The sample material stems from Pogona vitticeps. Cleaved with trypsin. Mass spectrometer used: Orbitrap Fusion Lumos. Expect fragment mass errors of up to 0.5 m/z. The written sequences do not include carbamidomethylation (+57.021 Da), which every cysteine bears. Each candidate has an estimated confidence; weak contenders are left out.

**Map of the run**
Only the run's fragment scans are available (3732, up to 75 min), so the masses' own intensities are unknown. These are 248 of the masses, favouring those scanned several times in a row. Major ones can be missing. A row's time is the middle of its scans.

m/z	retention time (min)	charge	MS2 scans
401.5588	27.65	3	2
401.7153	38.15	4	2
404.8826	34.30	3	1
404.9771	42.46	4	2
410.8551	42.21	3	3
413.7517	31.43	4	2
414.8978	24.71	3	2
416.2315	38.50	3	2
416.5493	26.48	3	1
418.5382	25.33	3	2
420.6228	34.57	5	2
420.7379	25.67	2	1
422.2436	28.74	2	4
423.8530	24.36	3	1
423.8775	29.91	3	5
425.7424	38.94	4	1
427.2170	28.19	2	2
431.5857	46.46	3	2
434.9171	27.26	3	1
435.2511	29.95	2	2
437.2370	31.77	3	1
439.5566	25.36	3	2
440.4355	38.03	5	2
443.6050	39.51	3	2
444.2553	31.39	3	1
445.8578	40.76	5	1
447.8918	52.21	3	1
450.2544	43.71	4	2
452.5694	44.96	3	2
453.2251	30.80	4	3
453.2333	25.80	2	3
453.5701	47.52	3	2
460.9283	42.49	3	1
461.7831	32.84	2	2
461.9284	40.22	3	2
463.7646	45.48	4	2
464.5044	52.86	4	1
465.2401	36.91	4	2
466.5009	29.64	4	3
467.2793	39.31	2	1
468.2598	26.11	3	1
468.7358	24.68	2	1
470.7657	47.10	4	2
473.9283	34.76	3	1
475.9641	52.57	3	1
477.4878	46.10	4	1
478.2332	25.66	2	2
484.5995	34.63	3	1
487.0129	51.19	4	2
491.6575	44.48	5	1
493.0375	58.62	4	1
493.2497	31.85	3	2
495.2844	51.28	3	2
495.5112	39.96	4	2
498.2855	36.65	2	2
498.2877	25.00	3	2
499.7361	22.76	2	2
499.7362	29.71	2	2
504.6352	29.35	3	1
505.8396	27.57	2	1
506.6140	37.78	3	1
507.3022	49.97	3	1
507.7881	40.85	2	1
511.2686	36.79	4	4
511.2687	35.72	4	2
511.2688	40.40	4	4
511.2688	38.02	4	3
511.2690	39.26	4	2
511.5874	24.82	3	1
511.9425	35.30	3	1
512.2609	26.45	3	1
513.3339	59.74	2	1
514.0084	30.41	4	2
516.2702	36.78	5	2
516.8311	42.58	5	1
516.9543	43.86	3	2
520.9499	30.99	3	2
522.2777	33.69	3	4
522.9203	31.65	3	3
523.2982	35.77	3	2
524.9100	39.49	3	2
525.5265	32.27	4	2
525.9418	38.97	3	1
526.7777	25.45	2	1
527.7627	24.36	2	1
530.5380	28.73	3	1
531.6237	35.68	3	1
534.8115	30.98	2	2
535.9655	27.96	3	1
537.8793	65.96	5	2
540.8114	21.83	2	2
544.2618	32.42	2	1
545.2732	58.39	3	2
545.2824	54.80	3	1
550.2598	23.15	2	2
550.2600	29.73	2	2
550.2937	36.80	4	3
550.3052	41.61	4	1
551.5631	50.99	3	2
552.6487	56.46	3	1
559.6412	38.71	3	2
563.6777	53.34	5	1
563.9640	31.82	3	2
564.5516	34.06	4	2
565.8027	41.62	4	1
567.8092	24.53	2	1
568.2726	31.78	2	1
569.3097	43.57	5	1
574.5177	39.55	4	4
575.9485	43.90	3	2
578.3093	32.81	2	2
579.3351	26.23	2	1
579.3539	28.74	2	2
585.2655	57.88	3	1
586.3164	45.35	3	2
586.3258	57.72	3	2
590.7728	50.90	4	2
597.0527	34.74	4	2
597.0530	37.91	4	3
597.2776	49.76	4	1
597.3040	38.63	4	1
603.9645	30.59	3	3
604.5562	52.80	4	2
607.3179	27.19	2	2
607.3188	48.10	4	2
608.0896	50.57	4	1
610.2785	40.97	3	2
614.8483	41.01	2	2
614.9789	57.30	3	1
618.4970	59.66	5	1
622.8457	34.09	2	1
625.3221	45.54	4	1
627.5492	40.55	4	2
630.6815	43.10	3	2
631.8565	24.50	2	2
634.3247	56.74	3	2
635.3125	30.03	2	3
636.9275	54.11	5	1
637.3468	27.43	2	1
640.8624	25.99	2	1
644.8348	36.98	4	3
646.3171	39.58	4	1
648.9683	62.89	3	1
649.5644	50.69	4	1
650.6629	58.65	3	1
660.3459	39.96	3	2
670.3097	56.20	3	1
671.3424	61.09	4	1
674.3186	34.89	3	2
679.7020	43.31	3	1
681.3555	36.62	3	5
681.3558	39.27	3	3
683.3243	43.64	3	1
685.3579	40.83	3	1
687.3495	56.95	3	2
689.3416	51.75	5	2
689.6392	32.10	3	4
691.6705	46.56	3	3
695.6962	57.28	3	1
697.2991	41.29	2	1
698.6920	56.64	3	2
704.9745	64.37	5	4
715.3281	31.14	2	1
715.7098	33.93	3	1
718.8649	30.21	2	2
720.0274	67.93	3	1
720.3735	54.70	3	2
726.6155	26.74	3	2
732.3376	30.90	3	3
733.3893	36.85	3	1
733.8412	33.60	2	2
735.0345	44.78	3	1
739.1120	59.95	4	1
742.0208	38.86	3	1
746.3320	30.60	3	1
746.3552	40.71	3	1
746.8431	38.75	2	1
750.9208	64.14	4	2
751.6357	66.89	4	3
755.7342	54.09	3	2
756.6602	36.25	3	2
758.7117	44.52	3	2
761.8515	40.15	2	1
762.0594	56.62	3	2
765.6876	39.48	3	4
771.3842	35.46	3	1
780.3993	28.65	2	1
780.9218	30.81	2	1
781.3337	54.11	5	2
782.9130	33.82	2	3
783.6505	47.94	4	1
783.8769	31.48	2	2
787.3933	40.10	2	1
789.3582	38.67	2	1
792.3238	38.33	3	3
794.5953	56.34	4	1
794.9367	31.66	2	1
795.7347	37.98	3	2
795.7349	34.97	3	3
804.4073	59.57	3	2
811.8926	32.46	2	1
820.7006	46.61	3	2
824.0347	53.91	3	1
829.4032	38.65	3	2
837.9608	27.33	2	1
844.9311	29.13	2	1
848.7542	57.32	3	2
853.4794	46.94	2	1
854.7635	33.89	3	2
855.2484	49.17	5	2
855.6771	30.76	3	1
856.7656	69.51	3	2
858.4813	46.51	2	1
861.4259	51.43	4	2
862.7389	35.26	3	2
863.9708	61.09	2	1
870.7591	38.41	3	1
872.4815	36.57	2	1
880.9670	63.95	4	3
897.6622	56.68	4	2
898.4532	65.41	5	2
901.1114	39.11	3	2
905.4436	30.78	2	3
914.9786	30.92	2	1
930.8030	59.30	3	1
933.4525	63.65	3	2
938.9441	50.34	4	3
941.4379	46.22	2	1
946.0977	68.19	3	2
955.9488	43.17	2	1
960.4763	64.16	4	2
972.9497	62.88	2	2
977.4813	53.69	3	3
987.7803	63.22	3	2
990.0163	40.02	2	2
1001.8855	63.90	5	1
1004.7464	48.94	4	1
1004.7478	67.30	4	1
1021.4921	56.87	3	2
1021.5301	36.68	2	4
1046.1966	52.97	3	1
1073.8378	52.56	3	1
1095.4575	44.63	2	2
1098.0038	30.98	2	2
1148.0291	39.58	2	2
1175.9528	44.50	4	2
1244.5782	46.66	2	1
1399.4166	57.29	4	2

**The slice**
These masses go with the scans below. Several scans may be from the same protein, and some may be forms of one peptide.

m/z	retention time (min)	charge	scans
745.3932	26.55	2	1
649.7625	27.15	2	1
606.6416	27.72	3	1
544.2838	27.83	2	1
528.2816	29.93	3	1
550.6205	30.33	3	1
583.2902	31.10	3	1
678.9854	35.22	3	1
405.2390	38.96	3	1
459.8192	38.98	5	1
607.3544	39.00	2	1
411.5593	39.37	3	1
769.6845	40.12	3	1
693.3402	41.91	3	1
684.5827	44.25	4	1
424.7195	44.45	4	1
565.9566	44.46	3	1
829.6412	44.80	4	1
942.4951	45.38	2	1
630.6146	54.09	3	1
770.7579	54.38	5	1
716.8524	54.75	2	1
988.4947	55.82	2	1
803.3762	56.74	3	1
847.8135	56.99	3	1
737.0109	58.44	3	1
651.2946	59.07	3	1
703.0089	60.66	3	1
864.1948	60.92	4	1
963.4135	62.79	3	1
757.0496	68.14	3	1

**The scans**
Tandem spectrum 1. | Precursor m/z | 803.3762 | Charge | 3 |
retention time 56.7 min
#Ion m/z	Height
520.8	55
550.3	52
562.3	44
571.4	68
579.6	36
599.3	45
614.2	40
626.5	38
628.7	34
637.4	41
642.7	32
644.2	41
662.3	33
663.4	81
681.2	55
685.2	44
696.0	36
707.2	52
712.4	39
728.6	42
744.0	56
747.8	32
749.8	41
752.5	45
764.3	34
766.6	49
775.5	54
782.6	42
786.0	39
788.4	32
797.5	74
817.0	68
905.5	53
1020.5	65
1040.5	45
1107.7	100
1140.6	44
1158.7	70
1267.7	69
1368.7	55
Assignments: 520.8 is b9++, 550.3 is y4, 571.4 is b10++, 663.4 is y5, 685.2 is y11++, 749.8 is y12++, 752.5 is b13++, 797.5 is parent-H2O+++, 817.0 is b14++, 905.5 is y7, 1020.5 is y8, 1040.5 is b9, 1107.7 is y9, 1267.7 is y10, 1368.7 is y11
Sequence: VNSRSHTEETCSDELIDFLR
Certainty: 99%
Runners-up: none close

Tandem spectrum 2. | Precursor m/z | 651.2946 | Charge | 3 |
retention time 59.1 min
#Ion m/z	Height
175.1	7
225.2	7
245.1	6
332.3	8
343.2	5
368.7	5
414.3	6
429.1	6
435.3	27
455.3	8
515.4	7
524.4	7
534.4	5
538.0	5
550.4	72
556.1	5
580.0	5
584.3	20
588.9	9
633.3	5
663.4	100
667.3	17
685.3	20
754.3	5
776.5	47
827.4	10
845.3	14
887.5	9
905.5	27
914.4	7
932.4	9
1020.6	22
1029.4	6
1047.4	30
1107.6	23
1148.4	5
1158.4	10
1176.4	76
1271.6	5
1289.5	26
Against scan 1, the neutral mass is about 456.24 Da lighter. The peaks in common include that scan's y4, y5, y7, y8 and y9. Moved by the same mass, divided by the ion's charge: that scan's b9 to 584.3 (b5 here), b10++ to 343.2 (b6++ here), b13++ to 524.4 (b9++ here), b14++ to 588.9 (b10++ here).
Assignments: 175.1 is y1, 225.2 is b2, 332.3 is y5++, 343.2 is b6++, 435.3 is y3, 455.3 is b4, 515.4 is b9-H2O++, 524.4 is b9++, 550.4 is y4, 580.0 is b10-H2O++, 584.3 is b5, 588.9 is b10++, 663.4 is y5, 667.3 is b6-H2O, 685.3 is b6, 776.5 is y6, 827.4 is b7-H2O, 845.3 is b7, 887.5 is y7-H2O, 905.5 is y7, 914.4 is b8-H2O, 932.4 is b8, 1020.6 is y8, 1029.4 is b9-H2O, 1047.4 is b9, 1107.6 is y9, 1158.4 is b10-H2O, 1176.4 is b10, 1271.6 is b11-H2O, 1289.5 is b11
Sequence: SHTEETCSDELIDFLR
Certainty: 98%
Runners-up: none close

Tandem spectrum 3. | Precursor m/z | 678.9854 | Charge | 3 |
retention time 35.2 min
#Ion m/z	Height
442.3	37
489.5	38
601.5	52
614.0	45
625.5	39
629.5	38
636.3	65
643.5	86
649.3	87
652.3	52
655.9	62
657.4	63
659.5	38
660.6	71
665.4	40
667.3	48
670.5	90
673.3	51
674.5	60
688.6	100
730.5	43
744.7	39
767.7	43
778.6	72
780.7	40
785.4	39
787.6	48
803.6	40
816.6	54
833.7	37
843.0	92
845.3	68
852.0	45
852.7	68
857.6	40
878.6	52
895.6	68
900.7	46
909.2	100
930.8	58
Assignments: 601.5 is b11++, 673.3 is parent-H2O+++, 688.6 is b13++, 787.6 is b15++, 852.0 is b16++, 909.2 is b17++
Sequence: MTRKPDSISANSSPTENEA
Certainty: 90%
Runners-up: none close

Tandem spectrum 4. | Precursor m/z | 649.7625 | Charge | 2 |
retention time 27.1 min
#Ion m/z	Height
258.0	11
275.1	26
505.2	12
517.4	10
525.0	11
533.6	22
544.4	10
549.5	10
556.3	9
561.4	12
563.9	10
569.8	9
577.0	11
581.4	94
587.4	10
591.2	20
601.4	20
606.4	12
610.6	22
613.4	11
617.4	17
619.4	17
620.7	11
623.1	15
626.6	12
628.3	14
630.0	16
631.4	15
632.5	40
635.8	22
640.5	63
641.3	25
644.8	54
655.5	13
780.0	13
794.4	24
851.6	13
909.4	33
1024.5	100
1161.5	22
Assignments: 275.1 is b2, 505.2 is b4, 581.4 is y11++, 640.5 is parent-H2O++, 794.4 is y8, 909.4 is y9, 1024.5 is y10, 1161.5 is y11
Sequence: HHDDGSMSAEGR
Certainty: 90%
Runners-up: none close

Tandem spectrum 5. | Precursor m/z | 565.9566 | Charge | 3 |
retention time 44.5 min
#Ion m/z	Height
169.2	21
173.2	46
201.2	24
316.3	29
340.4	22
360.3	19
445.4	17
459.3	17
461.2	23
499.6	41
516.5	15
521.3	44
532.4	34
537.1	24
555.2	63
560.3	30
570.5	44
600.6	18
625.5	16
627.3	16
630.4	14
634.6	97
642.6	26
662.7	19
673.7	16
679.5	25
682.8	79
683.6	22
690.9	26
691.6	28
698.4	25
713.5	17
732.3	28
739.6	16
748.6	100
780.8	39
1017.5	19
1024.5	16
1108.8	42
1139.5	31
Assignments: 173.2 is a2, 201.2 is b2, 316.3 is b3, 340.4 is y6++, 445.4 is y4, 499.6 is y13+++, 532.4 is y5, 537.1 is y14+++, 560.3 is parent-H2O+++, 570.5 is y10++, 625.5 is y11-H2O++, 634.6 is y11++, 679.5 is y6, 739.6 is y13-H2O++, 748.6 is y13++, 1017.5 is b9, 1024.5 is y9, 1139.5 is y10
Sequence: SLDIKDSEEFSKAAR
Certainty: 99%
Runners-up: none close

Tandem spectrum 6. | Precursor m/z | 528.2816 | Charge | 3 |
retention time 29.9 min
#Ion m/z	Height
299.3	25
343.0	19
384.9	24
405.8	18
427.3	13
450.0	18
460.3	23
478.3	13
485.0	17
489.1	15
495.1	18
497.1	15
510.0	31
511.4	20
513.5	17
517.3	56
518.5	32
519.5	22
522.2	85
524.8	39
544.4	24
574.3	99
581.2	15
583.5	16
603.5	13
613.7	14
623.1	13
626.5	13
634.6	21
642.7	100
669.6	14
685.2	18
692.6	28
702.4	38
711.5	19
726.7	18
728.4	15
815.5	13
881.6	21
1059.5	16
Assignments: 299.3 is b3, 384.9 is b7++, 460.3 is y6, 517.3 is y7, 574.3 is y8, 642.7 is y14++, 692.6 is y15++, 702.4 is y9, 815.5 is y10, 881.6 is b8, 1059.5 is y12
Sequence: KAVPKEDIQGGGGGGGR
Certainty: 99%
Runners-up: none close

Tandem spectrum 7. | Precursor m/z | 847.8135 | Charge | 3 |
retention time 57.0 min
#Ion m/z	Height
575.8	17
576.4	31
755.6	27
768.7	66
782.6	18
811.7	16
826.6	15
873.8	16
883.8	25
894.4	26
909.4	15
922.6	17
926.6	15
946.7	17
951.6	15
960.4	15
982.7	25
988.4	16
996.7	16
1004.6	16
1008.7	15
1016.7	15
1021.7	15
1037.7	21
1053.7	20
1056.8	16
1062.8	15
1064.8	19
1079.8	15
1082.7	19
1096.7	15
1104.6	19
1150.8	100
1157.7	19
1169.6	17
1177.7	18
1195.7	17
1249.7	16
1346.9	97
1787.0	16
Assignments: 768.7 is y7, 894.4 is y17++, 982.7 is y9, 1021.7 is y20-H2O++, 1053.7 is y10, 1082.7 is b11, 1150.8 is y11, 1177.7 is b12-H2O, 1195.7 is b12, 1249.7 is y12, 1346.9 is y13, 1787.0 is y17
Sequence: VVGEPSSVPETIPVPAVDPALIKAR
Certainty: 90%
Runners-up: none close

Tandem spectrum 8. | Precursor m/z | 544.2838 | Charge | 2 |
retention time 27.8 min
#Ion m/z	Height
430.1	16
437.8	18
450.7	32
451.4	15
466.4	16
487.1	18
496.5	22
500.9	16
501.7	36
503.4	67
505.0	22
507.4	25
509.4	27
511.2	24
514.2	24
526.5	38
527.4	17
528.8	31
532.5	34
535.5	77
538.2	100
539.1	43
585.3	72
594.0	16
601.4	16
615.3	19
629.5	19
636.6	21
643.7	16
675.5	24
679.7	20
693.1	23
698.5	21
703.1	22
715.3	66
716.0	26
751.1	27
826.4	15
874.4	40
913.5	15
Assignments: 437.8 is y8++, 503.4 is y4, 535.5 is parent-H2O++, 585.3 is b6, 675.5 is y6, 698.5 is b7, 826.4 is b8, 874.4 is y8, 913.5 is b9
Sequence: GRAQGDLQSR
Certainty: 99%
Runners-up: none close

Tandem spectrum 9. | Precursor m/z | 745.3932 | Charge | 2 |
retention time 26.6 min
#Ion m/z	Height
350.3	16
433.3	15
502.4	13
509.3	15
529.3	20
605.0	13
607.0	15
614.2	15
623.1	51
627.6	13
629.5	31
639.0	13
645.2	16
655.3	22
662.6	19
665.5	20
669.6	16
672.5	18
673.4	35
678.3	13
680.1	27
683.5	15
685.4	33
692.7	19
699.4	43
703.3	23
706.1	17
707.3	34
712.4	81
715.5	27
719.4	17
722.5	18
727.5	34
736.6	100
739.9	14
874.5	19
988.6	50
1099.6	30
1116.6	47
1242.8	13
Assignments: 433.3 is y4, 502.4 is b4, 529.3 is b10++, 623.1 is y12++, 629.5 is y6, 672.5 is b13++, 680.1 is y13++, 685.4 is b6-H2O, 699.4 is y7-NH3, 703.3 is b6, 736.6 is parent-H2O++, 874.5 is y9, 988.6 is y10, 1099.6 is y11-NH3, 1116.6 is y11, 1242.8 is b12
Sequence: MNKQNSASPVGKTK
Certainty: 99%
Runners-up: none close

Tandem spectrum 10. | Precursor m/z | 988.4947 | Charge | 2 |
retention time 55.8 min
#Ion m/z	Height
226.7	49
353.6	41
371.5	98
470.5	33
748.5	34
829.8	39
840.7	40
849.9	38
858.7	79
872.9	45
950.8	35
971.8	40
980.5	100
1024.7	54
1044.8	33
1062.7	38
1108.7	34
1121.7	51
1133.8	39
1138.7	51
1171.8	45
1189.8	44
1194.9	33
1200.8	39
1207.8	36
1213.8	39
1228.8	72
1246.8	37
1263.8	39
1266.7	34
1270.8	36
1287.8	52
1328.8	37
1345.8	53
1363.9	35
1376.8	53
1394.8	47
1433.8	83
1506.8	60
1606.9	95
Assignments: 371.5 is y3, 470.5 is y4, 748.5 is b7, 829.8 is y17++, 980.5 is parent-NH3++, 1024.7 is y11, 1171.8 is y12, 1194.9 is b12, 1228.8 is y13, 1506.8 is b16
Sequence: NFGPKGFGFGQGAGALVHSQ
Certainty: 90%
Runners-up: none close

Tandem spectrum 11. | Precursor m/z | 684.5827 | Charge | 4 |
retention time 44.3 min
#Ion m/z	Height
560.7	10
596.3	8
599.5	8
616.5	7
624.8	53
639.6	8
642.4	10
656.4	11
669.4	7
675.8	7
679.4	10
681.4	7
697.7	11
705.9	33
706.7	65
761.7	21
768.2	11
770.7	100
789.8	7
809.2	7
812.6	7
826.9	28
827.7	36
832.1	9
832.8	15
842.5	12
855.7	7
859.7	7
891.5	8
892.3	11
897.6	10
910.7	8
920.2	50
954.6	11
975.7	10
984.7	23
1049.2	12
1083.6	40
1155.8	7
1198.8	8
Assignments: 639.6 is b7, 705.9 is y12++, 770.7 is y13++, 809.2 is b16++, 826.9 is y14++, 891.5 is y15++, 897.6 is b9, 920.2 is y16++, 954.6 is b10, 975.7 is y17-H2O++, 984.7 is y17++, 1049.2 is y18++, 1083.6 is b11, 1155.8 is y21++
Sequence: LKPSAAAEEGEIEYGAEEGESRREK
Certainty: 99%
Runners-up: none close

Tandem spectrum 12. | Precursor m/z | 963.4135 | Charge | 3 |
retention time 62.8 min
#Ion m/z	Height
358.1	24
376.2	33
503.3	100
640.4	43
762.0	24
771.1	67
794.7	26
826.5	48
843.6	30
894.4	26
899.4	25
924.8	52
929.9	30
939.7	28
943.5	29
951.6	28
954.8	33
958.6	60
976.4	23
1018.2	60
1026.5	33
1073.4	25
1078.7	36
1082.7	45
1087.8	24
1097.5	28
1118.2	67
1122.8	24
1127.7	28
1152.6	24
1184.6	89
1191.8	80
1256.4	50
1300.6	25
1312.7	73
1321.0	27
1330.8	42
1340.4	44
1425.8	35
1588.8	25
Assignments: 358.1 is b3-H2O, 376.2 is b3, 503.3 is y4, 640.4 is y5, 794.7 is y20+++ or y13++, 826.5 is y6, 894.4 is b8-NH3, 924.8 is y15++, 939.7 is y7, 1018.2 is y17++, 1026.5 is y8, 1082.7 is y18++, 1118.2 is y19++, 1127.7 is y9, 1184.6 is y10, 1191.8 is y20++, 1300.6 is b11, 1312.7 is y11, 1321.0 is y22++, 1425.8 is y12, 1588.8 is y13
Sequence: CSQMFAEGEEMYLQGTSIWHPACR
Certainty: 99%
Runners-up: none close

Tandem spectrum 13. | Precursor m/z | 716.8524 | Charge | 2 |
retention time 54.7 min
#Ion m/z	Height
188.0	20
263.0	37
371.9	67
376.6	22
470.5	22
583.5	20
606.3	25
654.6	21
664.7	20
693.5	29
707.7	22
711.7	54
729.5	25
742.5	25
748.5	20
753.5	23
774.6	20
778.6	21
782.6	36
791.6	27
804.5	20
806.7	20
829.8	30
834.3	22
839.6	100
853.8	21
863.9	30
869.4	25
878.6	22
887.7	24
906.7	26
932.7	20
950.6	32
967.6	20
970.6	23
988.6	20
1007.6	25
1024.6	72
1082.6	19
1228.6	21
Compared with scan 10, the neutral mass is about 543.28 Da lighter. Shared peaks include scan 10's y4, y11 and y13.
Assignments: 470.5 is y4, 583.5 is y5, 654.6 is y6, 693.5 is y7-H2O, 711.7 is y7, 782.6 is y8, 839.6 is y9, 950.6 is y10-NH3, 967.6 is y10, 1007.6 is y11-NH3, 1024.6 is y11, 1228.6 is y13
Sequence: GFGFGQGAGALVHSQ
Certainty: 99%
Runners-up: none close

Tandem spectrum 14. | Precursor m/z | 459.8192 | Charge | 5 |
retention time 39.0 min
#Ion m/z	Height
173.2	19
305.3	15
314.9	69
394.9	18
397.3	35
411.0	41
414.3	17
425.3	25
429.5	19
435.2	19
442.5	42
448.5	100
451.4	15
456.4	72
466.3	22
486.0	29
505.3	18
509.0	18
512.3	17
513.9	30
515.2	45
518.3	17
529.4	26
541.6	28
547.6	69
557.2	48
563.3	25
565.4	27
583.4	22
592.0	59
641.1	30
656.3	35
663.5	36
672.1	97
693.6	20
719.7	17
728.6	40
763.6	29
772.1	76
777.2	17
Assignments: 397.3 is b3, 448.5 is y11+++, 513.9 is y8++, 515.2 is y13+++, 547.6 is y14+++, 557.2 is b4 or b9++, 563.3 is y9++, 592.0 is y10++, 656.3 is b5, 672.1 is y11++, 728.6 is y12++, 772.1 is y13++
Sequence: CVHCVPSLCGVDHTERRGR
Certainty: 99%
Runners-up: none close

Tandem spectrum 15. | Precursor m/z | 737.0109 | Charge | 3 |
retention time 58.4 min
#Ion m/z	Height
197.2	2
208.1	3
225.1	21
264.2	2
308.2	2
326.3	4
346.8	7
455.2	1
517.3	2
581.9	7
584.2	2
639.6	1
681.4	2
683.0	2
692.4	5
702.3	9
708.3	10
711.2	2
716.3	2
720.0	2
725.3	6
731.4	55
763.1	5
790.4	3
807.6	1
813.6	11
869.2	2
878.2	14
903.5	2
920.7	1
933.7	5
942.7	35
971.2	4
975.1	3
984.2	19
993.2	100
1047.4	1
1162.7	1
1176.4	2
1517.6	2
Compared with scan 2, the neutral mass is about 257.15 Da heavier. Recurring here: that scan's b2, b4, b5, b9 and b10. Shifted by that mass: that scan's y3 to 692.4 (y5 here), y7 to 1162.7 (y9 here).
Assignments: 197.2 is a2, 225.1 is b2, 326.3 is b3, 346.8 is y5++, 455.2 is b4, 581.9 is y9++, 584.2 is b5, 692.4 is y5, 708.3 is y17+++, 731.4 is parent-H2O+++, 763.1 is y12++, 790.4 is y6-NH3, 813.6 is y13++, 878.2 is y14++, 933.7 is y15-H2O++, 942.7 is y15++, 984.2 is y16-H2O++, 993.2 is y16++, 1047.4 is b9, 1162.7 is y9, 1176.4 is b10, 1517.6 is b13
Sequence: SHTEETCSDELIDFLRTR
Certainty: 99%
Runners-up: none close

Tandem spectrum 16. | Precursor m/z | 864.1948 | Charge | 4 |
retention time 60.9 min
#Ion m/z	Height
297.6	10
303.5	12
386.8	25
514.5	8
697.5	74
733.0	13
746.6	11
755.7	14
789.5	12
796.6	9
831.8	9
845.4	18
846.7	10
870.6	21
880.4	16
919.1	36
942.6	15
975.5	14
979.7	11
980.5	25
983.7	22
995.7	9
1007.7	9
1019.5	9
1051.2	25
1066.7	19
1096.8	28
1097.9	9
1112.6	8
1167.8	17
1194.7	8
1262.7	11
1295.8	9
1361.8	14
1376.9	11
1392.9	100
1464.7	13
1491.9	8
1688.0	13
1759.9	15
Assignments: 514.5 is y5, 746.6 is y14++, 755.7 is y7, 870.6 is y8, 880.4 is y17++, 979.7 is y20++, 983.7 is y9, 1096.8 is y10, 1167.8 is y11, 1295.8 is y12, 1392.9 is y13, 1491.9 is y14, 1688.0 is y16
Sequence: MGNPDDAPYDAIHVGAAAPVVPQALIDQLKPGGR
Certainty: 99%
Runners-up: none close

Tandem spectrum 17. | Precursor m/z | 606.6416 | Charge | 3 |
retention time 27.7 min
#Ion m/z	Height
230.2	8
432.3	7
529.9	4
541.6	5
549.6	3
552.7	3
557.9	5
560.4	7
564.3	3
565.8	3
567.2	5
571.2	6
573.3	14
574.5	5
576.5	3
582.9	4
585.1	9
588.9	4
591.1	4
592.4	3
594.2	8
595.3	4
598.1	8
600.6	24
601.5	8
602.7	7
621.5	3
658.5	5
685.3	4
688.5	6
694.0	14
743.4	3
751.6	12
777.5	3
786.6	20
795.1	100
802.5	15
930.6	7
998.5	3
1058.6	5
Assignments: 230.2 is b2, 560.4 is y5, 565.8 is b10++, 573.3 is y15+++, 585.1 is y10-H2O++, 594.2 is y10++, 600.6 is parent-H2O+++, 658.5 is y11++, 688.5 is y6, 694.0 is y12++ or b12++, 751.6 is y13++, 795.1 is y14++, 802.5 is y7, 930.6 is y8, 998.5 is b9-H2O, 1058.6 is y9
Sequence: TKSDAEQQKNQQSLGR
Certainty: 99%
Runners-up: none close

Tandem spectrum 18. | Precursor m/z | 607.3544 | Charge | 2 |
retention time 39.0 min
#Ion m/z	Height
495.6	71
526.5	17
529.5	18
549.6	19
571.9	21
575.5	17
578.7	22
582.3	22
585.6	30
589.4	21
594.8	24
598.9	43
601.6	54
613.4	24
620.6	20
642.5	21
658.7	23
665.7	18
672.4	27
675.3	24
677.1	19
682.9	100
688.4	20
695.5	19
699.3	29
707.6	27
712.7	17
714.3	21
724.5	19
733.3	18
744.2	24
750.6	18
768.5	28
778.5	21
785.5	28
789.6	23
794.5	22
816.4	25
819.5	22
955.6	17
Assignments: 575.5 is y5, 688.4 is y6, 768.5 is b6, 816.4 is y7
Sequence: IQRQLEITGR
Certainty: 90%
Runners-up: none close

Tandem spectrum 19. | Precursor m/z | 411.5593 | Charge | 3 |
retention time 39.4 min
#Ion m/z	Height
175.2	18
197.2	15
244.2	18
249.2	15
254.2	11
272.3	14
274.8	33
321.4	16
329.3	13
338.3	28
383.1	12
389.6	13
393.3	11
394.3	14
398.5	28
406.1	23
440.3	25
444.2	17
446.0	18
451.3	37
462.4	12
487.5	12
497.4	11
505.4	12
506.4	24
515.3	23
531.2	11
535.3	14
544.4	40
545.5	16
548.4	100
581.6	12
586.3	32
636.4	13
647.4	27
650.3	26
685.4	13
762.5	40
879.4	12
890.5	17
Assignments: 175.2 is y1, 244.2 is b3, 272.3 is y2, 446.0 is y7++, 515.3 is y4, 581.6 is y10++, 890.5 is y7
Sequence: ATAVVIYNEPR
Certainty: 99%
Runners-up: none close

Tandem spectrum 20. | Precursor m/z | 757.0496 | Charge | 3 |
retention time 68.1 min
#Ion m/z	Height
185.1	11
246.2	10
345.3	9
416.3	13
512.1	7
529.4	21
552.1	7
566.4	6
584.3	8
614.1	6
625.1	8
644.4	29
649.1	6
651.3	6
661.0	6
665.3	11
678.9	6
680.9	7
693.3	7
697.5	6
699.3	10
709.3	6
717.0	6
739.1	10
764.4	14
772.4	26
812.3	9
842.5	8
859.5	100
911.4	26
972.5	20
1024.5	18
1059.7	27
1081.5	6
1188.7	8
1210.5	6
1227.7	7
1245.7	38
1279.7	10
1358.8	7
Assignments: 185.1 is a2, 246.2 is y2, 345.3 is y3, 416.3 is y4, 529.4 is y5, 644.4 is y6, 665.3 is a6, 693.3 is b6, 764.4 is b7, 772.4 is y7, 842.5 is y8-NH3, 859.5 is y8, 911.4 is b8, 972.5 is y9, 1024.5 is b9, 1059.7 is y10, 1081.5 is b10, 1188.7 is y11, 1210.5 is b11, 1227.7 is y12-H2O, 1245.7 is y12, 1279.7 is b12-H2O, 1358.8 is y13
Sequence: VLDSDYAFIGESISQDLAVAR
Certainty: 99%
Runners-up: none close

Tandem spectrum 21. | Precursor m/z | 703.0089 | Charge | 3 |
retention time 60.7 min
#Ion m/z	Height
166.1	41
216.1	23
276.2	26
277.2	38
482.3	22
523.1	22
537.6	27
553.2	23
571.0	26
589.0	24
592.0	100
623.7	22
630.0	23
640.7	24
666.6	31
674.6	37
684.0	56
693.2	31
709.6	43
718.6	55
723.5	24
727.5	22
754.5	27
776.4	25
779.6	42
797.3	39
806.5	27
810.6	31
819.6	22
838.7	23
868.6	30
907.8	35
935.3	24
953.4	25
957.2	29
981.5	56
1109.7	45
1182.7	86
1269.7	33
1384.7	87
Assignments: 166.1 is y1, 276.2 is y2-H2O, 482.3 is b9-H2O++ or b5-H2O, 684.0 is b12-H2O++, 693.2 is b12++, 723.5 is y7, 727.5 is a7, 819.6 is b15-H2O++, 868.6 is b8, 907.8 is b17++, 953.4 is y17++, 981.5 is b9, 1109.7 is b10, 1269.7 is b11, 1384.7 is b12
Sequence: SDPSIVRLLQCDPSSASQF
Certainty: 99%
Runners-up: none close

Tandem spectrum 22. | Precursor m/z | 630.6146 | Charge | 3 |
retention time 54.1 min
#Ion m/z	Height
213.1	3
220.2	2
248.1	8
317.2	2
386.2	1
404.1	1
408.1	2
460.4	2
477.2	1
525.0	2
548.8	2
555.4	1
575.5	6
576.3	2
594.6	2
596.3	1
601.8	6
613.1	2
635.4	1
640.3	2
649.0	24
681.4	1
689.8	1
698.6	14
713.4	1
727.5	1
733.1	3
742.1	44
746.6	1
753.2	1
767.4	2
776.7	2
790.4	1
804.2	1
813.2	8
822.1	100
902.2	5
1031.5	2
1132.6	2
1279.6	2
Assignments: 220.2 is a2, 248.1 is b2, 575.5 is y9++, 601.8 is y14+++, 649.0 is y10++, 698.6 is y11++, 733.1 is y12-H2O++, 742.1 is y12++, 813.2 is y13-H2O++, 822.1 is y13++, 902.2 is y14++, 1132.6 is y9-NH3
Sequence: SCCSVFTEEMSQRLR
Certainty: 99%
Runners-up: none close

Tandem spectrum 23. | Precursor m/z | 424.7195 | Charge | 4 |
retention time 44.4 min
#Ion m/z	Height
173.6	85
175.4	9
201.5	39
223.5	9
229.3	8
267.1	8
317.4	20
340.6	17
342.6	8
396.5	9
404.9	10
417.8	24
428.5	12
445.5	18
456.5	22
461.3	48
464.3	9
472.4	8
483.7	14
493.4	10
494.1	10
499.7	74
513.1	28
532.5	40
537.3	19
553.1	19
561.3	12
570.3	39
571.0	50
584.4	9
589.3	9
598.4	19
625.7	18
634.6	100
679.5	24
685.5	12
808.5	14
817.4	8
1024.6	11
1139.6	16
The same neutral mass as scan 5, in a different charge state and at about the same time. Recurring here: that scan's y6, y6++, y9, y10, y10++, y11++, y13+++ and y14+++.
Assignments: 175.4 is y1, 201.5 is b2, 223.5 is y4++, 229.3 is y2-NH3, 267.1 is y5++, 317.4 is y3, 340.6 is y6++, 342.6 is y9+++, 404.9 is y7++, 428.5 is y4-NH3, 445.5 is y4, 461.3 is y12+++, 499.7 is y13+++, 513.1 is y9++, 532.5 is y5, 537.3 is y14+++, 570.3 is y10++, 634.6 is y11++, 679.5 is y6, 808.5 is y7, 1024.6 is y9, 1139.6 is y10
Sequence: SLDIKDSEEFSKAAR
Certainty: 99%
Runners-up: none close

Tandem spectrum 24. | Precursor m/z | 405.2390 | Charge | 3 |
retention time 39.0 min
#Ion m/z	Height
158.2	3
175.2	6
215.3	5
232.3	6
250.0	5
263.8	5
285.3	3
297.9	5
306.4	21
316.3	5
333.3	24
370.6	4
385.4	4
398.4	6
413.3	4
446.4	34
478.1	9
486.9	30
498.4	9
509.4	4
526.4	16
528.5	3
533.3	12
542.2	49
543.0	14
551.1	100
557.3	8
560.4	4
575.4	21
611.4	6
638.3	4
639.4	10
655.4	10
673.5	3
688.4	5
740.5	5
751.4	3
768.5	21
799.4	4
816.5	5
Same neutral mass as scan 18, at another charge and at about the same time. The peaks in common include scan 18's b6, y5, y6 and y7.
Assignments: 158.2 is y1-NH3, 175.2 is y1, 232.3 is y2, 263.8 is b4++, 316.3 is y3-NH3, 333.3 is y3, 398.4 is b3, 446.4 is y4, 486.9 is y8++, 498.4 is a4, 509.4 is b4-NH3, 526.4 is b4, 551.1 is y9++, 575.4 is y5, 639.4 is b5, 688.4 is y6, 751.4 is b6-NH3, 768.5 is b6, 816.5 is y7
Sequence: IQRQLEITGR
Certainty: 99%
Runners-up: none close

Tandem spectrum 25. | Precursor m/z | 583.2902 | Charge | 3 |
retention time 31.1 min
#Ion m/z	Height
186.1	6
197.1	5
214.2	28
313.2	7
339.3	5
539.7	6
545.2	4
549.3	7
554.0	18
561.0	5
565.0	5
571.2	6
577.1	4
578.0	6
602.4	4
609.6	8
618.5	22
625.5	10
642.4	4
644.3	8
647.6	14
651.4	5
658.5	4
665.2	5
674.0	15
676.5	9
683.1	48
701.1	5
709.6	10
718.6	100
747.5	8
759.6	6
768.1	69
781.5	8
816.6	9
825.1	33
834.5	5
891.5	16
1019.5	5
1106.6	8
Assignments: 186.1 is a2, 197.1 is b2-NH3, 214.2 is b2, 313.2 is b3, 554.0 is y11++, 602.4 is y5-NH3, 618.5 is y12++, 625.5 is b6-NH3, 642.4 is b6, 674.0 is y13-H2O++, 676.5 is y6, 683.1 is y13++, 709.6 is y14-H2O++, 718.6 is y14++, 747.5 is y7, 768.1 is y15++, 825.1 is y16++, 834.5 is y8, 891.5 is y9, 1019.5 is y10, 1106.6 is y11
Sequence: VNVAEESQGSAGSQRTK
Certainty: 99%
Runners-up: none close

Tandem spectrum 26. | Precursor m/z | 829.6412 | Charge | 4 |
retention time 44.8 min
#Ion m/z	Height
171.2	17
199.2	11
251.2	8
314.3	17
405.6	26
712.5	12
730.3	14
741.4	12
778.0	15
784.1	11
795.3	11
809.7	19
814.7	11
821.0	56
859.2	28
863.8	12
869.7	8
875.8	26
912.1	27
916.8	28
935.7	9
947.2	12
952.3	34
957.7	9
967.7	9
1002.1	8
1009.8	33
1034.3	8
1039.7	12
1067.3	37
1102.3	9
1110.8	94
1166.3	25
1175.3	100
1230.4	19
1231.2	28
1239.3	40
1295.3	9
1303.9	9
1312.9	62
Assignments: none
Sequence: unknown

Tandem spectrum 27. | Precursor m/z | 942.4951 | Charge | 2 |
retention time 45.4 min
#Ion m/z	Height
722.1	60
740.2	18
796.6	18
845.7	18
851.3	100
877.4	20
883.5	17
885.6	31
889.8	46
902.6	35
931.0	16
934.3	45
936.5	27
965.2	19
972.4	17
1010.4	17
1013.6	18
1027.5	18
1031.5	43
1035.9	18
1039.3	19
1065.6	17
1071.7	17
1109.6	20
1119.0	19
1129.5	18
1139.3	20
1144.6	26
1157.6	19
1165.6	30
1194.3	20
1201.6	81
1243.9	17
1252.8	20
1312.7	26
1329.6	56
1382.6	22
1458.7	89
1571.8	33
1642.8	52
Assignments: 902.6 is y7, 1031.5 is y8, 1144.6 is y9, 1201.6 is y10, 1312.7 is y11-NH3, 1329.6 is y11, 1458.7 is y12, 1571.8 is y13, 1642.8 is y14
Sequence: LKAIEQGIEQEEVQNR
Certainty: 99%
Runners-up: none close

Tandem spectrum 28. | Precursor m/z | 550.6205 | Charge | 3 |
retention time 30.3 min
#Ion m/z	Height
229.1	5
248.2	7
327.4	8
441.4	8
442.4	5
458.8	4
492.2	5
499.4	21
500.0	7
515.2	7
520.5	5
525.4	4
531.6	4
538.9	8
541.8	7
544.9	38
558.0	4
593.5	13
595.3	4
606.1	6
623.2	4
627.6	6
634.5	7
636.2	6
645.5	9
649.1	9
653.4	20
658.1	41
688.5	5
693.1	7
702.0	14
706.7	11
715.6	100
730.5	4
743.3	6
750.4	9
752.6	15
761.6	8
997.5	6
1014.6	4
Assignments: none
Sequence: unidentified

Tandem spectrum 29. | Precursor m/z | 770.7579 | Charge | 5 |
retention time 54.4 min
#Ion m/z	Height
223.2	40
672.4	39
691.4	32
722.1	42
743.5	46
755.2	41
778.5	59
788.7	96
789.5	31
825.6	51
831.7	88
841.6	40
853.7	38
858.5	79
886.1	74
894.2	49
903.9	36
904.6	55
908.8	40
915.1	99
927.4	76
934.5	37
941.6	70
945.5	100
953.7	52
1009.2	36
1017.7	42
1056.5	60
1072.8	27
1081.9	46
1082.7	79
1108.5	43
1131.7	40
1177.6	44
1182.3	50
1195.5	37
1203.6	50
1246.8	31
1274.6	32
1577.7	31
Assignments: 691.4 is y6, 927.4 is b19++, 1177.6 is y11, 1195.5 is b24++
Sequence: WASLADTYTDSGSAPGTGDAHQQAPVSQAGTEKETSAR as its M+1 isotope
Certainty: 60%
Runners-up: none close

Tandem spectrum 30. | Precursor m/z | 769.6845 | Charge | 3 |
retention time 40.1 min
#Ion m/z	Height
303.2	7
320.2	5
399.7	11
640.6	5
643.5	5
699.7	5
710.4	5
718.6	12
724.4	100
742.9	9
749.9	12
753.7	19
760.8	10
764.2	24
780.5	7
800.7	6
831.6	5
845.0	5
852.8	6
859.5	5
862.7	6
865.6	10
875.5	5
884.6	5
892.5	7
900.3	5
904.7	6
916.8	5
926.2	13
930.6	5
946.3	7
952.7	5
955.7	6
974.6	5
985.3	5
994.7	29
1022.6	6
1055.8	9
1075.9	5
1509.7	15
Assignments: 303.2 is b2-NH3, 320.2 is b2, 399.7 is y6++, 643.5 is y10++, 865.6 is a7, 875.5 is b7-H2O, 994.7 is y16++, 1022.6 is b8, 1509.7 is b12
Sequence: YRPAYELENEEDERNSRH
Certainty: 90%
Runners-up: none close

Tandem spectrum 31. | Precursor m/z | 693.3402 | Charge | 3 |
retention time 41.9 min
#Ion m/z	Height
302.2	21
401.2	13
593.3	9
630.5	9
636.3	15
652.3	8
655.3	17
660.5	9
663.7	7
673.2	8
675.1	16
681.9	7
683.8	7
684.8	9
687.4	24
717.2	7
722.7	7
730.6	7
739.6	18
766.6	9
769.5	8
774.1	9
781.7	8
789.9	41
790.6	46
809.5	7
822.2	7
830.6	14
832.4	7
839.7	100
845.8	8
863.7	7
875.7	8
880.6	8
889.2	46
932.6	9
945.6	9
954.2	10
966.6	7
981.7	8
Assignments: none
Sequence: not identified

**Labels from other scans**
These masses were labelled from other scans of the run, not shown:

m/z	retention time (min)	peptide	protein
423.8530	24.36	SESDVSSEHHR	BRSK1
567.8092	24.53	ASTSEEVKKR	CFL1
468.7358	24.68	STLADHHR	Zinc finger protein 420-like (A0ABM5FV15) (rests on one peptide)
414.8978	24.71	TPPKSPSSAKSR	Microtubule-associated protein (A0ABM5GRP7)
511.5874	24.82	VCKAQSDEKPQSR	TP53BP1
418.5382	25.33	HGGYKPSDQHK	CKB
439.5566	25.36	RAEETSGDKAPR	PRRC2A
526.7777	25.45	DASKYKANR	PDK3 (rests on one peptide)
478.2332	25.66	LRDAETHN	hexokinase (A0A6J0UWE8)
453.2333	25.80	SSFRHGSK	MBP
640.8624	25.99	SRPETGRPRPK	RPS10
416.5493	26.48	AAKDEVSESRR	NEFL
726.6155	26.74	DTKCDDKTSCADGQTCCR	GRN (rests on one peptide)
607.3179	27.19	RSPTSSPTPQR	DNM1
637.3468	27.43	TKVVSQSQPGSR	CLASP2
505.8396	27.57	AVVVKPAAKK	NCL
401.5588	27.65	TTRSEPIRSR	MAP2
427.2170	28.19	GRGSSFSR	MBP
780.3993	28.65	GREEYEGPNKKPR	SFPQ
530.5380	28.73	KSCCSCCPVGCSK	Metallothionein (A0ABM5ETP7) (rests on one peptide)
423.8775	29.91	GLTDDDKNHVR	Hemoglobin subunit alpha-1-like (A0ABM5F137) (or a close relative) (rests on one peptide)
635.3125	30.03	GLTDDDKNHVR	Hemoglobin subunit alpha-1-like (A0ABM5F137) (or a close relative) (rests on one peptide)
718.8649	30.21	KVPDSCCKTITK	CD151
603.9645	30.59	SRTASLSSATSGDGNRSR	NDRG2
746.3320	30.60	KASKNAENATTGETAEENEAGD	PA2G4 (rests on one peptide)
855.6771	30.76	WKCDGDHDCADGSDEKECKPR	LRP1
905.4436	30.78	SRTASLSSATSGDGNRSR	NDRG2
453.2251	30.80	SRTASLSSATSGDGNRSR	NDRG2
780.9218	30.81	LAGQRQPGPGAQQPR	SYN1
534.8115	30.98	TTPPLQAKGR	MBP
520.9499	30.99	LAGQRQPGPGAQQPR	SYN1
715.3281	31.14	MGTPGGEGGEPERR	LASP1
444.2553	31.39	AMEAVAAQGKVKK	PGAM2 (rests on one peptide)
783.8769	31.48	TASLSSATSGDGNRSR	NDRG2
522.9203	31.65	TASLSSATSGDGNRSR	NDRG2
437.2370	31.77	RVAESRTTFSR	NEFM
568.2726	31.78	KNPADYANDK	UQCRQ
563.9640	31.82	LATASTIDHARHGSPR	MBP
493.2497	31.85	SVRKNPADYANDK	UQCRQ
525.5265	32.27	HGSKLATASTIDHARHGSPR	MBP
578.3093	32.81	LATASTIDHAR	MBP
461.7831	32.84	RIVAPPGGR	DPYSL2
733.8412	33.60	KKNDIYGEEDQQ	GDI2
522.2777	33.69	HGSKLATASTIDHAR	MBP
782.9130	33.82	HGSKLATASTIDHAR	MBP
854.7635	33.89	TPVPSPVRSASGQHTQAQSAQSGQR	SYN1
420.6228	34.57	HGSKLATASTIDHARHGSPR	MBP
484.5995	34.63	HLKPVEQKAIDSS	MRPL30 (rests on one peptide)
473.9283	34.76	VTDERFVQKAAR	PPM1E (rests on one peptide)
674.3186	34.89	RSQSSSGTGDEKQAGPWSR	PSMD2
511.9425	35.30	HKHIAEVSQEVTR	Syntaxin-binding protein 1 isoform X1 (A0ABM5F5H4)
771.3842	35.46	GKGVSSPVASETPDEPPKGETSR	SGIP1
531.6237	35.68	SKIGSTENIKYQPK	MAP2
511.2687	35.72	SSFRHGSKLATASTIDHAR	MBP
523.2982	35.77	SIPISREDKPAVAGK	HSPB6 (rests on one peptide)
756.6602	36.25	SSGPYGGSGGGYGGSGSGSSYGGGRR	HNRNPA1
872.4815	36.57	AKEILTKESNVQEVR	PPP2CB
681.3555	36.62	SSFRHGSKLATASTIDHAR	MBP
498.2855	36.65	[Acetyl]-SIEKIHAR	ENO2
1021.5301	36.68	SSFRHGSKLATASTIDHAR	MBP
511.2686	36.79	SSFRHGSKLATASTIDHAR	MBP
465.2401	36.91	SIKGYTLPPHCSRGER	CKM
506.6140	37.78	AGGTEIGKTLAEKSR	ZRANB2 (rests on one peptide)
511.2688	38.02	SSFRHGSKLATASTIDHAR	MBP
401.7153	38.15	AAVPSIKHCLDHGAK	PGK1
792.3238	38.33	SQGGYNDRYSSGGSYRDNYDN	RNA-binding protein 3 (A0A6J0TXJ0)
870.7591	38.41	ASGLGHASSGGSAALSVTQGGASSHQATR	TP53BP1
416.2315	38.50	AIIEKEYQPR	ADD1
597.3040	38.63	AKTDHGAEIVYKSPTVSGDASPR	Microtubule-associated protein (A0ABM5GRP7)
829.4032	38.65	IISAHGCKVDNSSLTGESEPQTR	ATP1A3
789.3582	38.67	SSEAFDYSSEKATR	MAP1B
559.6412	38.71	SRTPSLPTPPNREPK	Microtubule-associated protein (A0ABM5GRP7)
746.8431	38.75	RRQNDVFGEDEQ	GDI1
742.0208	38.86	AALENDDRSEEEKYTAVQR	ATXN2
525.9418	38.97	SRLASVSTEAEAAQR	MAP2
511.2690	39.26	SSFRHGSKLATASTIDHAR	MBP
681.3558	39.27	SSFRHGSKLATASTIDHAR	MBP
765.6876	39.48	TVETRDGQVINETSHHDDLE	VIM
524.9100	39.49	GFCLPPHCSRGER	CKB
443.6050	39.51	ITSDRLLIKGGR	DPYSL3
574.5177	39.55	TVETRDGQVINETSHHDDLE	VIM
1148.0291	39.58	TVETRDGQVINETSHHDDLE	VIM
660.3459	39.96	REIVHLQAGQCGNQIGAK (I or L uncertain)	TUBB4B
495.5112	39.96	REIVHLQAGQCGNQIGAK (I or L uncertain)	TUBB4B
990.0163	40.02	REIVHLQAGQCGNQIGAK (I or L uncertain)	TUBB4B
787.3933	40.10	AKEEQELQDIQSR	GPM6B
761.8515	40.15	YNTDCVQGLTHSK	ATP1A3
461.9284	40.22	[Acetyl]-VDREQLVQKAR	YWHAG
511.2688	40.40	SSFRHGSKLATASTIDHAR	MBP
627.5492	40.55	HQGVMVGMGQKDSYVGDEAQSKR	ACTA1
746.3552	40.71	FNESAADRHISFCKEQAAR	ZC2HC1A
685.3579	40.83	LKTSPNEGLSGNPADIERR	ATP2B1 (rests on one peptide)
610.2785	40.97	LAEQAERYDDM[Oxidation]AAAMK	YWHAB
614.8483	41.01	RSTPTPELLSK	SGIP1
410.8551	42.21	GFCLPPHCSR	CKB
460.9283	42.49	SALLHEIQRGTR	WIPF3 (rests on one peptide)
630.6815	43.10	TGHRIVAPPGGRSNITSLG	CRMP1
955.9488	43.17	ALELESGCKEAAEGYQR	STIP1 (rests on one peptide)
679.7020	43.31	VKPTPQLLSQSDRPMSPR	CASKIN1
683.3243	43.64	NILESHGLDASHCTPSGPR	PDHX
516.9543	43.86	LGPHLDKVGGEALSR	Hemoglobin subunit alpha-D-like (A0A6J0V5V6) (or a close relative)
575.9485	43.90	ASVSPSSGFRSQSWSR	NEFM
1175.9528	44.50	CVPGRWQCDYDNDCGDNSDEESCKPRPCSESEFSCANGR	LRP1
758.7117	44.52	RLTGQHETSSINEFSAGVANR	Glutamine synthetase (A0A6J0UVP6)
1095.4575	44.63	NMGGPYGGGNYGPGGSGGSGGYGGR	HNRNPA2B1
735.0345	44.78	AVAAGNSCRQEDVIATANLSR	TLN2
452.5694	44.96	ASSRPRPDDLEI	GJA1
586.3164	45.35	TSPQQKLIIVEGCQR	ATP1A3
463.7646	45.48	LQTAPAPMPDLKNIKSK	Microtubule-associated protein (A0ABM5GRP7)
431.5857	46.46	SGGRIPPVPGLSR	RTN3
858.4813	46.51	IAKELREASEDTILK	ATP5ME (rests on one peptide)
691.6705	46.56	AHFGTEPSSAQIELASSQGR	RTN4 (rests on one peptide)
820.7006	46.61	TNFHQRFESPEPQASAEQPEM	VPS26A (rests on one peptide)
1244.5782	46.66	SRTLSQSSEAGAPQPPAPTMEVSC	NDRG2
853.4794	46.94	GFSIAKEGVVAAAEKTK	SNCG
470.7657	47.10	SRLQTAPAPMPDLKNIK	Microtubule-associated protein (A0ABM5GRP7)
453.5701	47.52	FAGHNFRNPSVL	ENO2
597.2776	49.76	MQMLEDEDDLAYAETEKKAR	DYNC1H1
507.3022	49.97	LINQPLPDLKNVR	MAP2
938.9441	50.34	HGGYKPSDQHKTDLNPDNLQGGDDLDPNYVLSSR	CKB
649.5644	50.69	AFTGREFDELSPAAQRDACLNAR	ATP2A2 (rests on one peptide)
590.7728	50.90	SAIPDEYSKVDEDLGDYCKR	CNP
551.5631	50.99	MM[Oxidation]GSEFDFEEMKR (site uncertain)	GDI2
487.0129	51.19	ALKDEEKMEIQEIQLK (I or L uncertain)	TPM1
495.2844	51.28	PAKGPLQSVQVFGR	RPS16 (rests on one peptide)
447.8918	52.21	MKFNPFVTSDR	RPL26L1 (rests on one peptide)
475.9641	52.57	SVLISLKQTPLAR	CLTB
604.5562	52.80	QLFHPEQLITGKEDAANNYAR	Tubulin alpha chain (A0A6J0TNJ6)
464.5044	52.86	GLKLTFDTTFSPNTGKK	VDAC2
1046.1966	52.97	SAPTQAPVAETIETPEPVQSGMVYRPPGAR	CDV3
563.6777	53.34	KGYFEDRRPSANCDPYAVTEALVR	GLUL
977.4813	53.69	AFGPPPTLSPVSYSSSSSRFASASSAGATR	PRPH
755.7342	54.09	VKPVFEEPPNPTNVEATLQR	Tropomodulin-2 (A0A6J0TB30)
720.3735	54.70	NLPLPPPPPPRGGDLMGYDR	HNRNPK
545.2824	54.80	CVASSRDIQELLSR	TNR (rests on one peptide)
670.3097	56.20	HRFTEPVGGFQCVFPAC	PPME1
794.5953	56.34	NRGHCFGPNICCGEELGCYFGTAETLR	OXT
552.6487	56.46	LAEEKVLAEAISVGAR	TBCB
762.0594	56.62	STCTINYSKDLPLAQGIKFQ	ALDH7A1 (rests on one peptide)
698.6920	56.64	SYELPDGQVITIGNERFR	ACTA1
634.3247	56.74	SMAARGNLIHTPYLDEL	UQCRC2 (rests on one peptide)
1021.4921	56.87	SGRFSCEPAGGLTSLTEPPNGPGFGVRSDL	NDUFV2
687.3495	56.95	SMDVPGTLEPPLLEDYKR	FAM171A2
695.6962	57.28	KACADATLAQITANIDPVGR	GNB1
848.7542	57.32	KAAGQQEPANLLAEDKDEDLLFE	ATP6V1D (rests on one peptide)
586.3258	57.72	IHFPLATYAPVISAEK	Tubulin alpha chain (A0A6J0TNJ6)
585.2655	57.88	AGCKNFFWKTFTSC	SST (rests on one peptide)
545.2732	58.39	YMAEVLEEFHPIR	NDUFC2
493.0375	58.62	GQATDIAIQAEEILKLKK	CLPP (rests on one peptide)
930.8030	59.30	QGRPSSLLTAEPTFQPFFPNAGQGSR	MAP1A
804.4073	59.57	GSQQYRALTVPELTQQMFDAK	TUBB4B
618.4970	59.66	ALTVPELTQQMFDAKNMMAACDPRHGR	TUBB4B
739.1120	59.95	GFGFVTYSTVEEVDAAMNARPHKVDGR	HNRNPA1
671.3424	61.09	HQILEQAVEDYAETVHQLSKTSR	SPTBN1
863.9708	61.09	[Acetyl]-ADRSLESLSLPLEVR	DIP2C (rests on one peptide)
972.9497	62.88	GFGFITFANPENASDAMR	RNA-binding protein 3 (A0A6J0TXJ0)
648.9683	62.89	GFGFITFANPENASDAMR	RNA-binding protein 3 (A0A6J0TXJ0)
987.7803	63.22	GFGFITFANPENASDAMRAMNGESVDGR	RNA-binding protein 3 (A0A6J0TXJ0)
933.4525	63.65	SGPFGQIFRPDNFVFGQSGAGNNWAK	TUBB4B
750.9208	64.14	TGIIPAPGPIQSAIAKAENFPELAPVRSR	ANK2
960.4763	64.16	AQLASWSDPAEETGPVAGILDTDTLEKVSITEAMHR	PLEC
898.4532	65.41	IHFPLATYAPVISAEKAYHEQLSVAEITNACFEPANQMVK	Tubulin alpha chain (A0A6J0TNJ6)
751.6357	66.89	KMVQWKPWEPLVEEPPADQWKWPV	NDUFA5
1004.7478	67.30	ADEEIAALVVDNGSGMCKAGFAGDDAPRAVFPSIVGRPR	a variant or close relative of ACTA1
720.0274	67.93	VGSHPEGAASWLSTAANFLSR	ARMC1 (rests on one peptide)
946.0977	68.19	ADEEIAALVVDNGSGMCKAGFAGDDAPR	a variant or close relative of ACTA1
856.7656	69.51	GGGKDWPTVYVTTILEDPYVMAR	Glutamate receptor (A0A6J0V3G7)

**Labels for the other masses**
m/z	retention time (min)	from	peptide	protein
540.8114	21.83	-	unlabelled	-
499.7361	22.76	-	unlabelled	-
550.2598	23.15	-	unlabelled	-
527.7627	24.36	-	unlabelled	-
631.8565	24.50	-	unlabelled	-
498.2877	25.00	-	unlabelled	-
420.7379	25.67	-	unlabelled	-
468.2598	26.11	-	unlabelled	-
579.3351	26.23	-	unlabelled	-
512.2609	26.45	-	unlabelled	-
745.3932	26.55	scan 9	MNKQNSASPVGKTK	MINK1
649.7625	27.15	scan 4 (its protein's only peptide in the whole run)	HHDDGSMSAEGR	SPP1 (rests on one peptide)
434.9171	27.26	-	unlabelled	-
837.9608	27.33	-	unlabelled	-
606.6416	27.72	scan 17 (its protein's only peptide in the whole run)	TKSDAEQQKNQQSLGR	EHBP1 (rests on one peptide)
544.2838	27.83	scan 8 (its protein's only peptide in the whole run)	GRAQGDLQSR	AVL9 (rests on one peptide)
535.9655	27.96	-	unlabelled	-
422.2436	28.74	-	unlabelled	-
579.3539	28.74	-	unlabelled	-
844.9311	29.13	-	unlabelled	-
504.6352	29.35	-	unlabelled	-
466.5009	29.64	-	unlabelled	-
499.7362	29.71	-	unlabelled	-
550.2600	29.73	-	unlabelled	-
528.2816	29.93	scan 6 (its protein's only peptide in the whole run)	KAVPKEDIQGGGGGGGR	HNRNPA0 (rests on one peptide)
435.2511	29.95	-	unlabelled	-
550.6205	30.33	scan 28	unlabelled	-
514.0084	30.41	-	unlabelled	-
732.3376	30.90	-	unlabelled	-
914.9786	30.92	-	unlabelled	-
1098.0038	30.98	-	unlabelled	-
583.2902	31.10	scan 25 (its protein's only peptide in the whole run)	VNVAEESQGSAGSQRTK	ADD2 (rests on one peptide)
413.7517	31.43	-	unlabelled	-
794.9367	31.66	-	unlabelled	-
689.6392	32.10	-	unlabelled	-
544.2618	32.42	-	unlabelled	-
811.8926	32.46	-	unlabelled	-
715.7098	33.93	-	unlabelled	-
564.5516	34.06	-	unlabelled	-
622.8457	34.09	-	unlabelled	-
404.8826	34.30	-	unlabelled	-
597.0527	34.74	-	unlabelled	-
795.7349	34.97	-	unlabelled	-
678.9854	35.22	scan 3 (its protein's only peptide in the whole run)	MTRKPDSISANSSPTENEA	DYNC1LI2 (rests on one peptide)
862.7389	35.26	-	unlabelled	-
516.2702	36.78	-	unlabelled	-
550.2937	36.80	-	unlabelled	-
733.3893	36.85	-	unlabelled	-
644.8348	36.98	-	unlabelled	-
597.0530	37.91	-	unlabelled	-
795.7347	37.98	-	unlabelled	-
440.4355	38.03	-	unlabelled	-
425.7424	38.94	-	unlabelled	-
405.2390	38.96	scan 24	IQRQLEITGR	STX1B
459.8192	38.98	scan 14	CVHCVPSLCGVDHTERRGR	PRKCG
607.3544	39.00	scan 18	IQRQLEITGR	STX1B
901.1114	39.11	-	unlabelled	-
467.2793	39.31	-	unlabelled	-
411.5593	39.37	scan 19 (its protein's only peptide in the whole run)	ATAVVIYNEPR	RNF149 (rests on one peptide)
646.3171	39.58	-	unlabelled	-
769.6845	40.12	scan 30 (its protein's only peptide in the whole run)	YRPAYELENEEDERNSRH	FLAD1 (rests on one peptide)
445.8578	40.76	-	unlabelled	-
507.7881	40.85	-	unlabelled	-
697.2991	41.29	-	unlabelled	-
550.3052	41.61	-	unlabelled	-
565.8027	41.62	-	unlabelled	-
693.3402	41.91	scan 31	unlabelled	-
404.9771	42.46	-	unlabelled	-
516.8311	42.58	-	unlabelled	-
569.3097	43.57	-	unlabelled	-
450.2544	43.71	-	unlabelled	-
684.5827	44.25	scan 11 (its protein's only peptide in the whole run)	LKPSAAAEEGEIEYGAEEGESRREK	HNRNPLL (rests on one peptide)
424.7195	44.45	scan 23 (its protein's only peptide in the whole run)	SLDIKDSEEFSKAAR	FSD1L (rests on one peptide)
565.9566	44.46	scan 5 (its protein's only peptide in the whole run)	SLDIKDSEEFSKAAR	FSD1L (rests on one peptide)
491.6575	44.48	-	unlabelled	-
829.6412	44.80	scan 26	unlabelled	-
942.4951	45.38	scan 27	LKAIEQGIEQEEVQNR	STX1B
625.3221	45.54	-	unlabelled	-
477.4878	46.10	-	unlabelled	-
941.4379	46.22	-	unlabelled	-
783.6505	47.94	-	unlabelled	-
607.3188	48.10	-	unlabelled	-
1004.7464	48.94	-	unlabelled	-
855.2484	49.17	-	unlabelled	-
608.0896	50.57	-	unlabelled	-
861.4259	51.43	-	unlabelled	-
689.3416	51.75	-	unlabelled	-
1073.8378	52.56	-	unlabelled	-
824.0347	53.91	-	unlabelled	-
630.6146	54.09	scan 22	SCCSVFTEEMSQRLR	Glutamate receptor (A0A6J0V3G7)
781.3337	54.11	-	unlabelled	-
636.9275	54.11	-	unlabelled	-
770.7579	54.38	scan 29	WASLADTYTDSGSAPGTGDAHQQAPVSQAGTEKETSAR as its M+1 isotope (uncertain)	CEP170B, if the peptide is right
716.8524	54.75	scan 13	GFGFGQGAGALVHSQ	CSRP1
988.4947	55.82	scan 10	NFGPKGFGFGQGAGALVHSQ	CSRP1
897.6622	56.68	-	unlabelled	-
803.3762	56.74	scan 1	VNSRSHTEETCSDELIDFLR	UQCRH
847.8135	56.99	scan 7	VVGEPSSVPETIPVPAVDPALIKAR	CEP170B
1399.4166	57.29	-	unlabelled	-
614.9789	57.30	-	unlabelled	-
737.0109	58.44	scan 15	SHTEETCSDELIDFLRTR	UQCRH
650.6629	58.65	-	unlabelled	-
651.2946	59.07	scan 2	SHTEETCSDELIDFLR	UQCRH
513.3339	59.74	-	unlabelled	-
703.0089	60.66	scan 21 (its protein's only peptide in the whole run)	SDPSIVRLLQCDPSSASQF	HPCA (rests on one peptide)
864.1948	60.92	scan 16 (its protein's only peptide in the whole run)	MGNPDDAPYDAIHVGAAAPVVPQALIDQLKPGGR	PCMT1 (rests on one peptide)
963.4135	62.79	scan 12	CSQMFAEGEEMYLQGTSIWHPACR	ABLIM2
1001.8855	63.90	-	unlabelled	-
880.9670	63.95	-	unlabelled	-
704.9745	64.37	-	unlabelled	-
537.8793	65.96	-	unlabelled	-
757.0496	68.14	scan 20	VLDSDYAFIGESISQDLAVAR	Glutamate receptor (A0A6J0V3G7)

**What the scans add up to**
- Scans 1, 2 and 15: 3 peptides of Cytochrome b-c1 complex subunit 6 (UQCRH, A0ABM5G7Q4). These scans cover residues 54-75 of its 88 residues.
- Scans 10 and 13: 2 peptides of Cysteine and glycine-rich protein 1 (CSRP1, A0A6J0STL3). These scans cover residues 174-193 of its 193 residues.
- Scans 18, 24 and 27: 2 peptides of Syntaxin-1B (STX1B, A0A6J0UUL9). These scans cover residues 92-107 and 148-157 of its 288 residues.
- Scans 20 and 22: 2 peptides of Glutamate receptor (LOC110088229, A0A6J0V3G7). These scans cover residues 328-348 and 455-469 of its 484 residues.